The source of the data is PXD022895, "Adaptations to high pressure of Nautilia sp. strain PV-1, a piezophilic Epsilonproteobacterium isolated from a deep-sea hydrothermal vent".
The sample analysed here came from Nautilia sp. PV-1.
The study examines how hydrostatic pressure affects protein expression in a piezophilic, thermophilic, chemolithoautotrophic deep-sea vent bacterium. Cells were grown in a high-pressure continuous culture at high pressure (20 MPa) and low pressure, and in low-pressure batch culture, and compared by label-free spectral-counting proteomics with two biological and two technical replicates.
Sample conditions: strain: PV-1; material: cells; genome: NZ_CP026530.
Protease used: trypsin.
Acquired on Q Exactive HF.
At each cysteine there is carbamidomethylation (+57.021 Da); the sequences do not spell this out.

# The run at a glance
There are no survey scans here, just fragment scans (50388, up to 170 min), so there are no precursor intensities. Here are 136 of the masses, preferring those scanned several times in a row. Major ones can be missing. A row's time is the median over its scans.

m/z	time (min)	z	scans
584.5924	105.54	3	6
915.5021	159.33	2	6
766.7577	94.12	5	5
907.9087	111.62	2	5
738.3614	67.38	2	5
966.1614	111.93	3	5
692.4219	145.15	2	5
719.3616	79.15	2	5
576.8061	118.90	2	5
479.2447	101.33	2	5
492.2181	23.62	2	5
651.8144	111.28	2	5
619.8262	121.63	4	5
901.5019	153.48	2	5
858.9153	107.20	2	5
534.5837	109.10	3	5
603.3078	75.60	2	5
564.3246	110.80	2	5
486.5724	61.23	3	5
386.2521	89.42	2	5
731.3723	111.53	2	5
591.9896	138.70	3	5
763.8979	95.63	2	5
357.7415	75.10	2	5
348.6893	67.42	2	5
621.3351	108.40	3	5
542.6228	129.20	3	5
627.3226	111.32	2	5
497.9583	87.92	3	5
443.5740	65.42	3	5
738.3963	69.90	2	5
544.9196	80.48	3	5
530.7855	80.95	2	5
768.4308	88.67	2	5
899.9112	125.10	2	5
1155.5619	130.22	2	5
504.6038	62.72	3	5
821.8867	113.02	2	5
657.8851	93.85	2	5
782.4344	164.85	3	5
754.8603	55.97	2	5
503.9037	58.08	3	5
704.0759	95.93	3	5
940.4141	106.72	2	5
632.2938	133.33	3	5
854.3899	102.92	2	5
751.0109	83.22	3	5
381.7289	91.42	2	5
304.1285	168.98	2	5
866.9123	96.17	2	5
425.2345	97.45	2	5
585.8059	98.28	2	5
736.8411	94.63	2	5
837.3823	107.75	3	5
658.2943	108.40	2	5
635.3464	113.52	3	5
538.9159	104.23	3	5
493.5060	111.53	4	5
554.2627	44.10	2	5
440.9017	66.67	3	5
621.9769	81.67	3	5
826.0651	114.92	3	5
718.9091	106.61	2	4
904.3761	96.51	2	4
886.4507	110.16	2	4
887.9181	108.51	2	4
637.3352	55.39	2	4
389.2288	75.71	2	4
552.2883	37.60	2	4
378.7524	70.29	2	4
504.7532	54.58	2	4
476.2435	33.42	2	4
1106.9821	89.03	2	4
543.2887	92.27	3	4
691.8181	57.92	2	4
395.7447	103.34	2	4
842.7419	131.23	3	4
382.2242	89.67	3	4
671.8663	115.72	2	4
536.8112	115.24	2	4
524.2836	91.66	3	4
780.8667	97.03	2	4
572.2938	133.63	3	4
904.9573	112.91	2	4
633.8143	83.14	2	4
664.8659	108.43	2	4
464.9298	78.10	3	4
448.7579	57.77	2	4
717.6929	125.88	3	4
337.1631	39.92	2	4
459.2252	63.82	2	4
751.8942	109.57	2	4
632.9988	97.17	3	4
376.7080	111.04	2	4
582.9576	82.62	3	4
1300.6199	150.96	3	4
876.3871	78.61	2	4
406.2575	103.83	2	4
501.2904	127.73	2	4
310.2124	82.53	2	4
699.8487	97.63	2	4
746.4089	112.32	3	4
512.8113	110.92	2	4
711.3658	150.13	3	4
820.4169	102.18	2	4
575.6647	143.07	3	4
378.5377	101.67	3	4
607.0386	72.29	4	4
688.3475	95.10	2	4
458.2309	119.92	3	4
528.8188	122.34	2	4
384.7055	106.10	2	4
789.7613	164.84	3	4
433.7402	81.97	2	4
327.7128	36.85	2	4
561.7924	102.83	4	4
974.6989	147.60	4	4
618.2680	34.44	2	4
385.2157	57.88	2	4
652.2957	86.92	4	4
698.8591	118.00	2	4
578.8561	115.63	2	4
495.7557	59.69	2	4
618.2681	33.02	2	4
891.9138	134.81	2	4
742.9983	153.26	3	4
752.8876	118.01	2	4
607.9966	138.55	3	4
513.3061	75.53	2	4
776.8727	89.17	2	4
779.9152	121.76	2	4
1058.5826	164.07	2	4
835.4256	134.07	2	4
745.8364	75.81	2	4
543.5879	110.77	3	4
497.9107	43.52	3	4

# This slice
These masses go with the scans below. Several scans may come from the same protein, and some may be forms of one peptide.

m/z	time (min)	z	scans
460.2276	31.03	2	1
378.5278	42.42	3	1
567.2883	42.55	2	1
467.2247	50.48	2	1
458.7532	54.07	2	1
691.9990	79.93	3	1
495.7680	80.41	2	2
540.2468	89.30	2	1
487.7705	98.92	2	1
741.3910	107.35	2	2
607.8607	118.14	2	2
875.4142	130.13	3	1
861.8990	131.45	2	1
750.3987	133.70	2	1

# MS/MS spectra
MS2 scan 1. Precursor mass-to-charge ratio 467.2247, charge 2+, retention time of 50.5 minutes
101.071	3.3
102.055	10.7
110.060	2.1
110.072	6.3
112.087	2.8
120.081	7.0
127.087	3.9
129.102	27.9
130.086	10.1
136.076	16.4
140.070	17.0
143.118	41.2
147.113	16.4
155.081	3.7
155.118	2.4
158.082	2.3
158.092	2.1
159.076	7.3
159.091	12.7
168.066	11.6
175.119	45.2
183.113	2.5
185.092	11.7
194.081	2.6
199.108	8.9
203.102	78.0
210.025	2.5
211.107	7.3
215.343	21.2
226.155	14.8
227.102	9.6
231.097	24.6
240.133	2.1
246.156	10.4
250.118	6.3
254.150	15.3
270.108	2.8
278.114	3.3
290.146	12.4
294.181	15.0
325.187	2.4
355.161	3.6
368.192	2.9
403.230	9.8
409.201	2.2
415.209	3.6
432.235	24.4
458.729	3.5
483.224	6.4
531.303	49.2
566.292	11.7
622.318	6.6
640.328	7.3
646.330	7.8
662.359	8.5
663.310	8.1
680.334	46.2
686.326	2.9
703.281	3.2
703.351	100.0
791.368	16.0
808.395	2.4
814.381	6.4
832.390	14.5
Putative IDs:
- TEGDVWAR, 0.99
From: Ech Hydrogenase, Subunit (NAMH_0634, B9L8U2, Nautilia profundicola)
Assignments: 102.055 = Imm-E | 112.087 = Imm-R-NH3 | 158.092 = y1-NH3 | 159.091 = Imm-W | 175.119 = y1 | 203.102 = a2 | 231.097 = b2 | 246.156 = y2 | 270.108 = b3-H2O | 415.209 = y3-NH3 | 432.235 = y3 | 531.303 = y4 | 646.330 = y5 | 686.326 = y6-NH3 | 703.351 = y6 | 814.381 = y7-H2O | 832.390 = y7

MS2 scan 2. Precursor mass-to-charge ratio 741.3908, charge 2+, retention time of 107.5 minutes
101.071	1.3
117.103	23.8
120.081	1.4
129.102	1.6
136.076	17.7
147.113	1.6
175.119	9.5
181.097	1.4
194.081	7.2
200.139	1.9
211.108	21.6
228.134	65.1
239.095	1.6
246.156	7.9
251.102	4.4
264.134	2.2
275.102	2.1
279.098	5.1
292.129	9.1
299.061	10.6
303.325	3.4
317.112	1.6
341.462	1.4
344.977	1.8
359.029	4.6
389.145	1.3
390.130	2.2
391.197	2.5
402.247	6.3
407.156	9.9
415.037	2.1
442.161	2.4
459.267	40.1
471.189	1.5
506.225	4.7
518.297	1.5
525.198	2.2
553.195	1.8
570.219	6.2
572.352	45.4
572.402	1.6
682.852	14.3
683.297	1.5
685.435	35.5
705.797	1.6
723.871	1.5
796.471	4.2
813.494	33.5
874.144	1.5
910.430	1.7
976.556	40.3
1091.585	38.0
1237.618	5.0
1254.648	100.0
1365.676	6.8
Putative IDs:
- VQYDYQIIGGVAR, 0.99
From: Ech Hydrogenase, Subunit (NAMH_0634, B9L8U2, Nautilia profundicola)
Assignments: 101.071 = Imm-Q | 136.076 = Imm-Y | 175.119 = y1 | 200.139 = a2 | 211.108 = b2-NH3 | 228.134 = b2 | 246.156 = y2 | 251.102 = internal YD-CO | 264.134 = internal QY-CO | 279.098 = internal YD | 292.129 = internal QY | 391.197 = b3 | 402.247 = y4 | 407.156 = internal QYD | 442.161 = internal YDY | 459.267 = y5 | 506.225 = b4 | 518.297 = internal YQII | 570.219 = internal QYDY | 572.352 = y6 | 682.852 = y12-H2O 2+ | 685.435 = y7 | 796.471 = y8-NH3 | 813.494 = y8 | 910.430 = b7 | 976.556 = y9 | 1091.585 = y10 | 1237.618 = y11-NH3 | 1254.648 = y11 | 1365.676 = y12-NH3

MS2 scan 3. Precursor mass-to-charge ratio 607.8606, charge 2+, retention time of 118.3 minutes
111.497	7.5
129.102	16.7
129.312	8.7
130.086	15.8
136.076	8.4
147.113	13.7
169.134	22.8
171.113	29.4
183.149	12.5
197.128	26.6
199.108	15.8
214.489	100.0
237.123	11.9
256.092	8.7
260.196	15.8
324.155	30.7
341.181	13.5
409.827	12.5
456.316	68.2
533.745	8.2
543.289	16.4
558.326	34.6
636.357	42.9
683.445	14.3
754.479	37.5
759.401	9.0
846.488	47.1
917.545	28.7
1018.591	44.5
Putative IDs:
- VPTYANIPVLK, 0.99
From: Ech Hydrogenase, Subunit (NAMH_0634, B9L8U2, Nautilia profundicola)
Assignments: 129.102 = y1-H2O | 130.086 = y1-NH3 | 136.076 = Imm-Y | 147.113 = y1 | 169.134 = a2 | 171.113 = internal PT-CO | 197.128 = b2 | 199.108 = internal PT | 260.196 = y2 | 456.316 = y4 | 558.326 = y10 2+ | 683.445 = y6 | 754.479 = y7 | 759.401 = b7 | 917.545 = y8 | 1018.591 = y9

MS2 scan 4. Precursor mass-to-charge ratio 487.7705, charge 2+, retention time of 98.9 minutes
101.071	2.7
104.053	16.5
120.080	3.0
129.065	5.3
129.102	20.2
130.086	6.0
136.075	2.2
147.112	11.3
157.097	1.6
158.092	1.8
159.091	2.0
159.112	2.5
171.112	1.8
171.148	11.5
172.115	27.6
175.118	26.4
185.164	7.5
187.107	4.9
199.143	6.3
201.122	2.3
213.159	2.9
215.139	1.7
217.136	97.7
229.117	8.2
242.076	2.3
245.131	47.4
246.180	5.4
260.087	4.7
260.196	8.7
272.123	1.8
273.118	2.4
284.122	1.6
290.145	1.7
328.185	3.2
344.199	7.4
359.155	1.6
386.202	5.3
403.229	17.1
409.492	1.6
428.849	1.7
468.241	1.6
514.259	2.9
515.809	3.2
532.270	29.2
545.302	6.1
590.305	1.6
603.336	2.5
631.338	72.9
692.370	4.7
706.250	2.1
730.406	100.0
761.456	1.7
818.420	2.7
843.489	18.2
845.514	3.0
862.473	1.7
Putative IDs:
- MLVVELDR, 0.99
From: Ech Hydrogenase, Subunit (NAMH_0634, B9L8U2, Nautilia profundicola)
Assignments: 104.053 = Imm-M | 158.092 = y1-NH3 | 171.148 = internal VV-CO | 175.118 = y1 | 185.164 = internal LV-CO | 199.143 = internal VV | 201.122 = internal VE-CO | 213.159 = internal LV | 217.136 = a2 | 229.117 = internal VE | 245.131 = b2 | 273.118 = y2-NH3 | 290.145 = y2 | 328.185 = internal VVE | 344.199 = b3 | 386.202 = y3-NH3 | 403.229 = y3 | 514.259 = y4-H2O | 532.270 = y4 | 631.338 = y5 | 730.406 = y6 | 843.489 = y7

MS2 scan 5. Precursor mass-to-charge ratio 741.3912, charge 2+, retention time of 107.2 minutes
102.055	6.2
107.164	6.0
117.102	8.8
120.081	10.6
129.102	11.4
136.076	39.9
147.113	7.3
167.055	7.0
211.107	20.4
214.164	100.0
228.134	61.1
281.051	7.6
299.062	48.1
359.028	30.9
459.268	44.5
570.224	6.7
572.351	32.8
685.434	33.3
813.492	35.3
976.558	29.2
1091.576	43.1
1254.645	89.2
Same precursor as scan 2 and at about the same time. Recurring here: scan 2's b2, y5, y6, y7, y8, y9, y10 and y11.
Putative IDs:
- VQYDYQIIGGVAR, 0.99
From: Ech Hydrogenase, Subunit (NAMH_0634, B9L8U2, Nautilia profundicola)
Assignments: 136.076 = Imm-Y | 211.107 = b2-NH3 | 228.134 = b2 | 459.268 = y5 | 572.351 = y6 | 685.434 = y7 | 813.492 = y8 | 976.558 = y9 | 1091.576 = y10 | 1254.645 = y11

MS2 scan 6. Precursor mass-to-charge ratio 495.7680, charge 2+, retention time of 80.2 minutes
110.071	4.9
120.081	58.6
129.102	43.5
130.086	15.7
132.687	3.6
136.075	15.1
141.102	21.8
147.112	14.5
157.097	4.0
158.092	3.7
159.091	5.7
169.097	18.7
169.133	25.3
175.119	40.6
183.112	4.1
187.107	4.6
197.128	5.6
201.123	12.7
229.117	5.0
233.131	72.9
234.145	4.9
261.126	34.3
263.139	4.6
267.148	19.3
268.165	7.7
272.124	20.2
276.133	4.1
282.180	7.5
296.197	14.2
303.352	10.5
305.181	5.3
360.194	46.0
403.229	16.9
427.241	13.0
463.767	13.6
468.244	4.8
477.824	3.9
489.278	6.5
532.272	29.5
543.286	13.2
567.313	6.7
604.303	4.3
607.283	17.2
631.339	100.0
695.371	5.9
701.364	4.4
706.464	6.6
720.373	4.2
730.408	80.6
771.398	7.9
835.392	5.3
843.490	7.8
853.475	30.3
Compared with scan 4, this peptide measures about 15.99 Da heavier. Shared peaks include scan 4's y1, y3, y4, y5, y6 and y7. Moved by the same mass: scan 4's b2 to 261.126, b3 to 360.194.
Putative IDs:
- M[Oxidation]LVVELDR, 0.99
From: Ech Hydrogenase, Subunit (NAMH_0634, B9L8U2, Nautilia profundicola)
Assignments: 158.092 = y1-NH3 | 175.119 = y1 | 197.128 = b2-CH4SO | 201.123 = internal VE-CO | 229.117 = internal VE | 233.131 = a2 | 261.126 = b2 | 296.197 = b3-CH4SO | 360.194 = b3 | 403.229 = y3 | 463.767 = precursor-CH4SO 2+ | 532.272 = y4 | 631.339 = y5 | 730.408 = y6 | 843.490 = y7

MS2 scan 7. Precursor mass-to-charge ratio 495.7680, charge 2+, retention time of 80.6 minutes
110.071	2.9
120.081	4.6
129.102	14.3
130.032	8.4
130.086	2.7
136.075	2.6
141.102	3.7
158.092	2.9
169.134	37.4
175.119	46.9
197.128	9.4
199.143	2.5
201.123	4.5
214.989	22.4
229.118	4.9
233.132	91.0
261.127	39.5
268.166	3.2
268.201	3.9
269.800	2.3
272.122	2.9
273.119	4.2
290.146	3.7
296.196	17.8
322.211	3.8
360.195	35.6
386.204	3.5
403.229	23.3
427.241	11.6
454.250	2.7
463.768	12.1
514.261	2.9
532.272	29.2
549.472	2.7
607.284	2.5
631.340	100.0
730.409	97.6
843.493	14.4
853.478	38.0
Same precursor as scan 6 and at about the same time. The peaks in common include scan 6's b2, b3, y1, y3, y4, y5, y6 and y7.
Putative IDs:
- M[Oxidation]LVVELDR, 0.99
From: Ech Hydrogenase, Subunit (NAMH_0634, B9L8U2, Nautilia profundicola)
Assignments: 158.092 = y1-NH3 | 175.119 = y1 | 197.128 = b2-CH4SO | 199.143 = internal VV | 201.123 = internal VE-CO | 229.118 = internal VE | 233.132 = a2 | 261.127 = b2 | 273.119 = y2-NH3 | 290.146 = y2 | 296.196 = b3-CH4SO | 360.195 = b3 | 386.204 = y3-NH3 | 403.229 = y3 | 463.768 = precursor-CH4SO 2+ | 514.261 = y4-H2O | 532.272 = y4 | 631.340 = y5 | 730.409 = y6 | 843.493 = y7

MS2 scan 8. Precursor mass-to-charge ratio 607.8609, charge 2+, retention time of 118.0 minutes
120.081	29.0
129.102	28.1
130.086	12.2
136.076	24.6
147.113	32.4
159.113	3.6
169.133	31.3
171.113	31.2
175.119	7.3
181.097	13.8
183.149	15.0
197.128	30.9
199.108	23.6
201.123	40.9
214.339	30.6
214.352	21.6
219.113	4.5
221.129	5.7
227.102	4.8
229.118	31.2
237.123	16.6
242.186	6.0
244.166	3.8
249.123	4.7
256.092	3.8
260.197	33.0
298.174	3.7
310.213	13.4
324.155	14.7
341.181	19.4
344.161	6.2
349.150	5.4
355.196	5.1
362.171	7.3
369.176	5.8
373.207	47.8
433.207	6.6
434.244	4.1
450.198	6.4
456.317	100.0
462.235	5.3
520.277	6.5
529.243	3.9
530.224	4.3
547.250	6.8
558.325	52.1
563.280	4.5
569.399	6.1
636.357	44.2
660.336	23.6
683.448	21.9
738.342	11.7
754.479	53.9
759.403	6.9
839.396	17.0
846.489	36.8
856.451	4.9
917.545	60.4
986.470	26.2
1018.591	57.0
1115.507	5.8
Same precursor as scan 3 and at about the same time. Recurring here: scan 3's y1, y2, y4, y6, y7, y8, y9 and y10 2+.
Putative IDs:
- VPTYANIPVLK, 0.99
From: Ech Hydrogenase, Subunit (NAMH_0634, B9L8U2, Nautilia profundicola)
Assignments: 129.102 = y1-H2O | 130.086 = y1-NH3 | 136.076 = Imm-Y | 147.113 = y1 | 169.133 = a2 | 171.113 = internal PT-CO | 181.097 = internal PT-H2O | 197.128 = b2 | 199.108 = internal PT | 242.186 = y2-H2O | 260.197 = y2 | 298.174 = b3 | 310.213 = internal IPV | 344.161 = internal PTY-H2O | 349.150 = internal YAN | 362.171 = internal PTY | 433.207 = internal PTYA | 450.198 = internal TYAN | 456.317 = y4 | 462.235 = internal YANI | 547.250 = internal PTYAN | 558.325 = y10 2+ | 569.399 = y5 | 660.336 = internal PTYANI | 683.448 = y6 | 754.479 = y7 | 759.403 = b7 | 856.451 = b8 | 917.545 = y8 | 1018.591 = y9

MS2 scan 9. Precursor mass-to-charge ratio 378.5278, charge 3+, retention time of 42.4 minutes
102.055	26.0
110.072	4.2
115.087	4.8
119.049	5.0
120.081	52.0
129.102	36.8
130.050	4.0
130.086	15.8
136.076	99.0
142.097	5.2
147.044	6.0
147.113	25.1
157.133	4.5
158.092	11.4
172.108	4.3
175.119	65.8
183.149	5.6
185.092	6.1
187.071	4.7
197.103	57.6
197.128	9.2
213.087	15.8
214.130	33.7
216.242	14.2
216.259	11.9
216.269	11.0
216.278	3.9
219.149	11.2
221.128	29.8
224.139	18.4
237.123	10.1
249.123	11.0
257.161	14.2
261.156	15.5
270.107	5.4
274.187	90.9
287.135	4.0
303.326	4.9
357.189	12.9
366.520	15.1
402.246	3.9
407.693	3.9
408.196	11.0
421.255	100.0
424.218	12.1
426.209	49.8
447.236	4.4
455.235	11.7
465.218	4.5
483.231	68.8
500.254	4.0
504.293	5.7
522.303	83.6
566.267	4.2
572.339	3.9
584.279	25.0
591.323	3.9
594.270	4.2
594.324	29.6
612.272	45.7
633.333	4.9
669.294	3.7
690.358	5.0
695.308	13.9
Putative IDs:
- GRPDGETFVR, 0.99
From: Ech Hydrogenase, Subunit (NAMH_0634, B9L8U2, Nautilia profundicola)
Assignments: 102.055 = Imm-E | 120.081 = Imm-F | 158.092 = y1-NH3 | 175.119 = y1 | 185.092 = internal PD-CO | 187.071 = internal GE | 197.103 = b2-NH3 | 213.087 = internal PD | 214.130 = b2 | 221.128 = internal TF-CO | 249.123 = internal TF | 257.161 = y2-NH3 | 270.107 = internal PDG | 274.187 = y2 | 408.196 = b4-H2O | 421.255 = y3 | 426.209 = b4 | 455.235 = a5 | 465.218 = b5-H2O | 483.231 = b5 | 504.293 = y4-H2O | 522.303 = y4 | 584.279 = a6 | 612.272 = b6 | 633.333 = y5-H2O | 690.358 = y6-H2O | 695.308 = b7-H2O

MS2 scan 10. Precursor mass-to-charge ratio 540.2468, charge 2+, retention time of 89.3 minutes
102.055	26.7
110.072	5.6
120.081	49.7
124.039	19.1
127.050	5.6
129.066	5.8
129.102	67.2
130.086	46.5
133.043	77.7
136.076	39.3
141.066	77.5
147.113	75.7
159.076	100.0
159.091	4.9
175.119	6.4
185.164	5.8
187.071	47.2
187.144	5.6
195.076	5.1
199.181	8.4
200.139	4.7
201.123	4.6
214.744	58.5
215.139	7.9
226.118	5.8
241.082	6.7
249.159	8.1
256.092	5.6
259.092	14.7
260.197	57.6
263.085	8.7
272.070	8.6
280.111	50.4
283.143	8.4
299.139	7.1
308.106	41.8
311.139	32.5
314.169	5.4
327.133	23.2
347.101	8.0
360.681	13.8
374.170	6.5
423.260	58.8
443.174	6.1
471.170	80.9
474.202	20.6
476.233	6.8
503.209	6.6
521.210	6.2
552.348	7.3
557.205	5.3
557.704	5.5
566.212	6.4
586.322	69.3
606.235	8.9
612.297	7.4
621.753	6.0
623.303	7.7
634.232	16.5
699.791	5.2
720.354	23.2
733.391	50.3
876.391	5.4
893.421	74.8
Putative IDs:
- GECFYYLK, 0.99
From: Ech Hydrogenase, Subunit (NAMH_0634, B9L8U2, Nautilia profundicola)
Assignments: 102.055 = Imm-E | 120.081 = Imm-F | 129.102 = y1-H2O | 130.086 = y1-NH3 | 133.043 = Imm-C(cam) | 136.076 = Imm-Y | 147.113 = y1 | 159.076 = a2 | 187.071 = b2 | 260.197 = y2 | 280.111 = internal CF-CO | 283.143 = internal FY-CO | 299.139 = internal YY-CO | 308.106 = internal CF | 311.139 = internal FY | 327.133 = internal YY | 347.101 = b3 | 423.260 = y3 | 471.170 = internal CFY | 474.202 = internal FYY | 586.322 = y4 | 634.232 = internal CFYY | 733.391 = y5 | 876.391 = y6-NH3 | 893.421 = y6

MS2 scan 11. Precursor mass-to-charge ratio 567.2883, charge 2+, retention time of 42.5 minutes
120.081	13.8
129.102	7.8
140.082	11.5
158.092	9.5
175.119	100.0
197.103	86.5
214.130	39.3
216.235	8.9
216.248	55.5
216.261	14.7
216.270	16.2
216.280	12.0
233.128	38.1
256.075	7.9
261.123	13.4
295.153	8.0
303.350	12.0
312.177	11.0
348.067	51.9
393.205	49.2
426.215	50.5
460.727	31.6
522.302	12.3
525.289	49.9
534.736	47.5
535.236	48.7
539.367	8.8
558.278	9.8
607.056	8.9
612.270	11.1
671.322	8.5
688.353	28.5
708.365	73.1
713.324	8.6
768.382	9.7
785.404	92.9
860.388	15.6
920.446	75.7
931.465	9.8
Same neutral mass as scan 9, at another charge and at about the same time. Shared peaks include scan 9's b2, b6, y1 and y4.
Putative IDs:
- GRPDGETFVR, 0.99
From: Ech Hydrogenase, Subunit (NAMH_0634, B9L8U2, Nautilia profundicola)
Assignments: 120.081 = Imm-F | 158.092 = y1-NH3 | 175.119 = y1 | 197.103 = b2-NH3 | 214.130 = b2 | 460.727 = y8 2+ | 522.302 = y4 | 558.278 = precursor-H2O 2+ | 612.270 = b6 | 708.365 = y6 | 713.324 = b7 | 860.388 = b8 | 920.446 = y8

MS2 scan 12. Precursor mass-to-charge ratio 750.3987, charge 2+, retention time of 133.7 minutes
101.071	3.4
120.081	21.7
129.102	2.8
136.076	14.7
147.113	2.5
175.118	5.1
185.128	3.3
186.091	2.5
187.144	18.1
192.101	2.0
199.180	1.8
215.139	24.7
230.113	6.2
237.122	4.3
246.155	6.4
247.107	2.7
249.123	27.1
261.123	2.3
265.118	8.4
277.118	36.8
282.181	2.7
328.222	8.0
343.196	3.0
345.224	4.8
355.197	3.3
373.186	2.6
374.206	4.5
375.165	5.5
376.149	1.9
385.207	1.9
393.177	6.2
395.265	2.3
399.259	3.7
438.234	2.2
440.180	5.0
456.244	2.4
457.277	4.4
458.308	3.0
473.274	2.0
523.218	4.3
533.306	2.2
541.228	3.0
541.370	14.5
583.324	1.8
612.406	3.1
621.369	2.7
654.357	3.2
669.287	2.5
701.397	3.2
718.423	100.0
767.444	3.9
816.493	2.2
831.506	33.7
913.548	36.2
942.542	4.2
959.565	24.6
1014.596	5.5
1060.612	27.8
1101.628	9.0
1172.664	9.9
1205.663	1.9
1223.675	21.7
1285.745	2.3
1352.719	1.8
Putative IDs:
- FEYTQLPYLVAR, 0.99
From: Ech Hydrogenase, Subunit (NAMH_0634, B9L8U2, Nautilia profundicola)
Assignments: 101.071 = Imm-Q | 120.081 = Imm-F | 136.076 = Imm-Y | 175.118 = y1 | 230.113 = internal TQ | 237.122 = internal YT-CO | 246.155 = y2 | 247.107 = internal YT-H2O | 249.123 = a2 | 261.123 = internal PY | 265.118 = internal YT | 277.118 = b2 | 343.196 = internal TQL | 345.224 = y3 | 374.206 = internal LPY | 375.165 = internal YTQ-H2O | 393.177 = internal YTQ | 440.180 = b3 | 458.308 = y4 | 473.274 = internal PYLV | 523.218 = b4-H2O | 541.228 = b4 | 621.369 = y5 | 669.287 = b5 | 701.397 = y6-NH3 | 718.423 = y6 | 831.506 = y7 | 942.542 = y8-NH3 | 959.565 = y8 | 1060.612 = y9 | 1205.663 = y10-H2O | 1223.675 = y10 | 1352.719 = y11
Probably mixed in: TLIASTPGFAPIALK/2 at m/z 750.45, with 147.113 = y1 | 215.139 = b2 | 328.222 = b3 | 399.259 = b4 | 541.370 = y5 | 612.406 = y6 | 816.493 = y8 | 913.548 = y9 | 1014.596 = y10 | 1101.628 = y11 | 1172.664 = y12 | 1285.745 = y13

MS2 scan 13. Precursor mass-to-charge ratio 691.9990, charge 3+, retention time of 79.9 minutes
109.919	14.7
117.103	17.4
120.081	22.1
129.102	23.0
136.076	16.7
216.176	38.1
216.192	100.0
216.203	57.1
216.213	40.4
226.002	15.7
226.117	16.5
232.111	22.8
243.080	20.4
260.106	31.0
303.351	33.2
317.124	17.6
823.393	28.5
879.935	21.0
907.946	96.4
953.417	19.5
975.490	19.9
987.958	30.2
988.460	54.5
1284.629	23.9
Putative IDs:
- VCGLCSITHAGAYTHGIEK, 0.90
From: Ech Hydrogenase, Subunit (NAMH_0634, B9L8U2, Nautilia profundicola)
Assignments: 129.102 = y1-H2O | 136.076 = Imm-Y | 232.111 = a2 | 260.106 = b2 | 317.124 = b3 | 907.946 = y17 2+ | 975.490 = y9 | 987.958 = y18 2+ | 988.460 = y18 2+ isotope | 1284.629 = y12

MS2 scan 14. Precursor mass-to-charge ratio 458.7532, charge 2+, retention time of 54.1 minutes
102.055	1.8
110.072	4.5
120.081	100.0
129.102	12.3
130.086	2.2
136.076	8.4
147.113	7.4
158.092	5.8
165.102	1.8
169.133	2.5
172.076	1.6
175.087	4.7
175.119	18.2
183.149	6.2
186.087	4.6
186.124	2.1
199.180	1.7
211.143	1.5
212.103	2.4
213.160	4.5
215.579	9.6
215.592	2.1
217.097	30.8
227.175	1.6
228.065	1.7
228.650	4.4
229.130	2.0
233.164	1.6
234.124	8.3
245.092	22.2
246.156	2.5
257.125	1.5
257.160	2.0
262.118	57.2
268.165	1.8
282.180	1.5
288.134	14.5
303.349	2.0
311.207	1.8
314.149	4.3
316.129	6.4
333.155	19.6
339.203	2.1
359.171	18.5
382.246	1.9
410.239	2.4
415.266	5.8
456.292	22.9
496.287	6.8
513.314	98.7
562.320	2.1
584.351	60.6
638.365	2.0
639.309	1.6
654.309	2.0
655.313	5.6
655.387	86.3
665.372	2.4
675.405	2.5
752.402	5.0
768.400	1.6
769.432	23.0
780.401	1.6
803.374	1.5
Putative IDs:
- FNAAGPIAR, 0.99
From: Ech Hydrogenase, Subunit (NAMH_0634, B9L8U2, Nautilia profundicola)
Assignments: 120.081 = Imm-F | 158.092 = y1-NH3 | 175.119 = y1 | 183.149 = internal PI-CO | 186.087 = internal NA | 211.143 = internal PI | 228.650 = y4 2+ | 229.130 = y2-NH3 | 234.124 = a2 | 245.092 = b2-NH3 | 246.156 = y2 | 257.125 = internal NAA | 257.160 = y5 2+ | 262.118 = b2 | 268.165 = internal GPI | 282.180 = internal PIA | 316.129 = b3-NH3 | 333.155 = b3 | 339.203 = internal AGPI | 456.292 = y4 | 496.287 = y5-NH3 | 513.314 = y5 | 584.351 = y6 | 638.365 = y7-NH3 | 655.387 = y7 | 752.402 = y8-NH3 | 769.432 = y8

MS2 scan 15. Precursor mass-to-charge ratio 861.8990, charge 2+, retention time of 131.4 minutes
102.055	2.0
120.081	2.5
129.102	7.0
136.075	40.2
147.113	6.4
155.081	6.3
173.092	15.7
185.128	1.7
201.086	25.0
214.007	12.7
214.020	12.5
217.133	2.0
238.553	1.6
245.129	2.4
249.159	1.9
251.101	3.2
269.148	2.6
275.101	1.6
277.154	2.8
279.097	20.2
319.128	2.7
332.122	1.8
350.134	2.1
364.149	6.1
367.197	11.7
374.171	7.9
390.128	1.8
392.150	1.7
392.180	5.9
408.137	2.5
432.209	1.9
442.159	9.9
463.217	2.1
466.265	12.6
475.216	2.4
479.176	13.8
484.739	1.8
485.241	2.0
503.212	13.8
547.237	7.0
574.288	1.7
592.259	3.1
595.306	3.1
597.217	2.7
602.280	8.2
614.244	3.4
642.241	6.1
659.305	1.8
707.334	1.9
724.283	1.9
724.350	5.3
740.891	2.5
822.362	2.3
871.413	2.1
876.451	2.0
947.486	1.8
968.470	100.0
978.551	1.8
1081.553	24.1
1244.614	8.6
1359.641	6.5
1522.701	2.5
Putative IDs:
- AEYDYLPFEEVGYK, 0.99
From: Ech Hydrogenase, Subunit (NAMH_0634, B9L8U2, Nautilia profundicola)
Assignments: 102.055 = Imm-E | 120.081 = Imm-F | 129.102 = y1-H2O | 136.075 = Imm-Y | 147.113 = y1 | 173.092 = a2 | 201.086 = b2 | 217.133 = internal PF-CO | 245.129 = internal PF | 249.159 = internal YL-CO | 251.101 = internal YD-CO | 277.154 = internal YL | 279.097 = internal YD | 364.149 = b3 | 367.197 = y3 | 374.171 = internal PFE | 390.128 = internal EYD-H2O | 392.180 = internal DYL | 408.137 = internal EYD | 442.159 = internal YDY | 466.265 = y4 | 479.176 = b4 | 484.739 = y8 2+ | 485.241 = y8 2+ isotope | 503.212 = internal PFEE | 595.306 = y5 | 602.280 = internal PFEEV | 614.244 = a5 | 642.241 = b5 | 659.305 = internal PFEEVG | 724.350 = y6 | 871.413 = y7 | 968.470 = y8 | 1081.553 = y9 | 1244.614 = y10 | 1359.641 = y11 | 1522.701 = y12

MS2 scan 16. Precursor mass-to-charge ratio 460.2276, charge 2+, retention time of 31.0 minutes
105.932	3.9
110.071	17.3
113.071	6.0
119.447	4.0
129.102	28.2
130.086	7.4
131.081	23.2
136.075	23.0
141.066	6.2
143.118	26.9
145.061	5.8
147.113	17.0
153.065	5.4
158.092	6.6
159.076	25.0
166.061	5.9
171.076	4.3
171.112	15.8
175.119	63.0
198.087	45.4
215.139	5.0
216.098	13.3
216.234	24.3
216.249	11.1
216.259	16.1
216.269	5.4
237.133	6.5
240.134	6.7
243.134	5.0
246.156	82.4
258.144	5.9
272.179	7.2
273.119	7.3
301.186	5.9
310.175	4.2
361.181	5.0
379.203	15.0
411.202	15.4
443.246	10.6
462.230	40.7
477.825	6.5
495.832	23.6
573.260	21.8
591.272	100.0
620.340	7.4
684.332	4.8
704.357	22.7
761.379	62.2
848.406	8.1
Putative IDs:
- ASGLETDAR, 0.99
From: Ech Hydrogenase, Subunit (NAMH_0634, B9L8U2, Nautilia profundicola)
Assignments: 131.081 = a2 | 141.066 = b2-H2O | 143.118 = internal GL-CO | 145.061 = internal SG | 158.092 = y1-NH3 | 159.076 = b2 | 171.112 = internal GL | 175.119 = y1 | 198.087 = b3-H2O | 215.139 = internal LE-CO | 216.098 = b3 | 240.134 = internal SGL-H2O | 243.134 = internal LE | 246.156 = y2 | 258.144 = internal SGL | 361.181 = y3 | 462.230 = y4 | 573.260 = y5-H2O | 591.272 = y5 | 704.357 = y6 | 761.379 = y7 | 848.406 = y8

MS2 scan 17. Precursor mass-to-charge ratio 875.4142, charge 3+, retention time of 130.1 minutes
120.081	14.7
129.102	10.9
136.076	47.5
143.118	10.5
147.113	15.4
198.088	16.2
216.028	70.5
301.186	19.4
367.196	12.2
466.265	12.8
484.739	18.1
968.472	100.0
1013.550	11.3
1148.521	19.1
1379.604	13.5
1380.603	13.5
Putative IDs:
- ASGLETDARAEYDYLPFEEVGYK picked at isotope +1, 0.60
- none of these, 0.40
From: Ech Hydrogenase, Subunit (NAMH_0634, B9L8U2, Nautilia profundicola), if the peptide is right
Assignments: 120.081 = Imm-F | 129.102 = y1-H2O | 136.076 = Imm-Y | 147.113 = y1 | 198.088 = b3-H2O | 367.196 = y3 | 466.265 = y4 | 484.739 = y8 2+ | 968.472 = y8 | 1148.521 = b21-H2O 2+ | 1379.604 = b13 | 1380.603 = b13 isotope

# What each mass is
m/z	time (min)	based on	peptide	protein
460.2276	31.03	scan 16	ASGLETDAR	Ech Hydrogenase, Subunit (B9L8U2)
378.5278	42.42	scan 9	GRPDGETFVR	Ech Hydrogenase, Subunit (B9L8U2)
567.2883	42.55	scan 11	GRPDGETFVR	Ech Hydrogenase, Subunit (B9L8U2)
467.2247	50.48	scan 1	TEGDVWAR	Ech Hydrogenase, Subunit (B9L8U2)
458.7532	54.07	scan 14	FNAAGPIAR	Ech Hydrogenase, Subunit (B9L8U2)
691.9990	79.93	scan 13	VCGLCSITHAGAYTHGIEK	Ech Hydrogenase, Subunit (B9L8U2)
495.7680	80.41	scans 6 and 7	M[Oxidation]LVVELDR	Ech Hydrogenase, Subunit (B9L8U2)
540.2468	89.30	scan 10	GECFYYLK	Ech Hydrogenase, Subunit (B9L8U2)
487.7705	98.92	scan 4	MLVVELDR	Ech Hydrogenase, Subunit (B9L8U2)
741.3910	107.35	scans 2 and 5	VQYDYQIIGGVAR	Ech Hydrogenase, Subunit (B9L8U2)
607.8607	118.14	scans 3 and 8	VPTYANIPVLK	Ech Hydrogenase, Subunit (B9L8U2)
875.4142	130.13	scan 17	ASGLETDARAEYDYLPFEEVGYK picked at isotope +1 (uncertain)	Ech Hydrogenase, Subunit (B9L8U2), if the peptide is right
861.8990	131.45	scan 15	AEYDYLPFEEVGYK	Ech Hydrogenase, Subunit (B9L8U2)
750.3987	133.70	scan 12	FEYTQLPYLVAR	Ech Hydrogenase, Subunit (B9L8U2)

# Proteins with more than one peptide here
- Scans 1, 2, 3, 4, 5, 6, 7, 8, 9, 10, 11, 12, 13, 14, 15 and 16: 11 peptides of Ech Hydrogenase, Subunit (NAMH_0634, B9L8U2, Nautilia profundicola). These scans cover residues 53-83, 98-105, 148-160, 212-243, 248-255, 288-297, 303-310 and 324-334 of its 361 residues. Scan 17 may belong here too.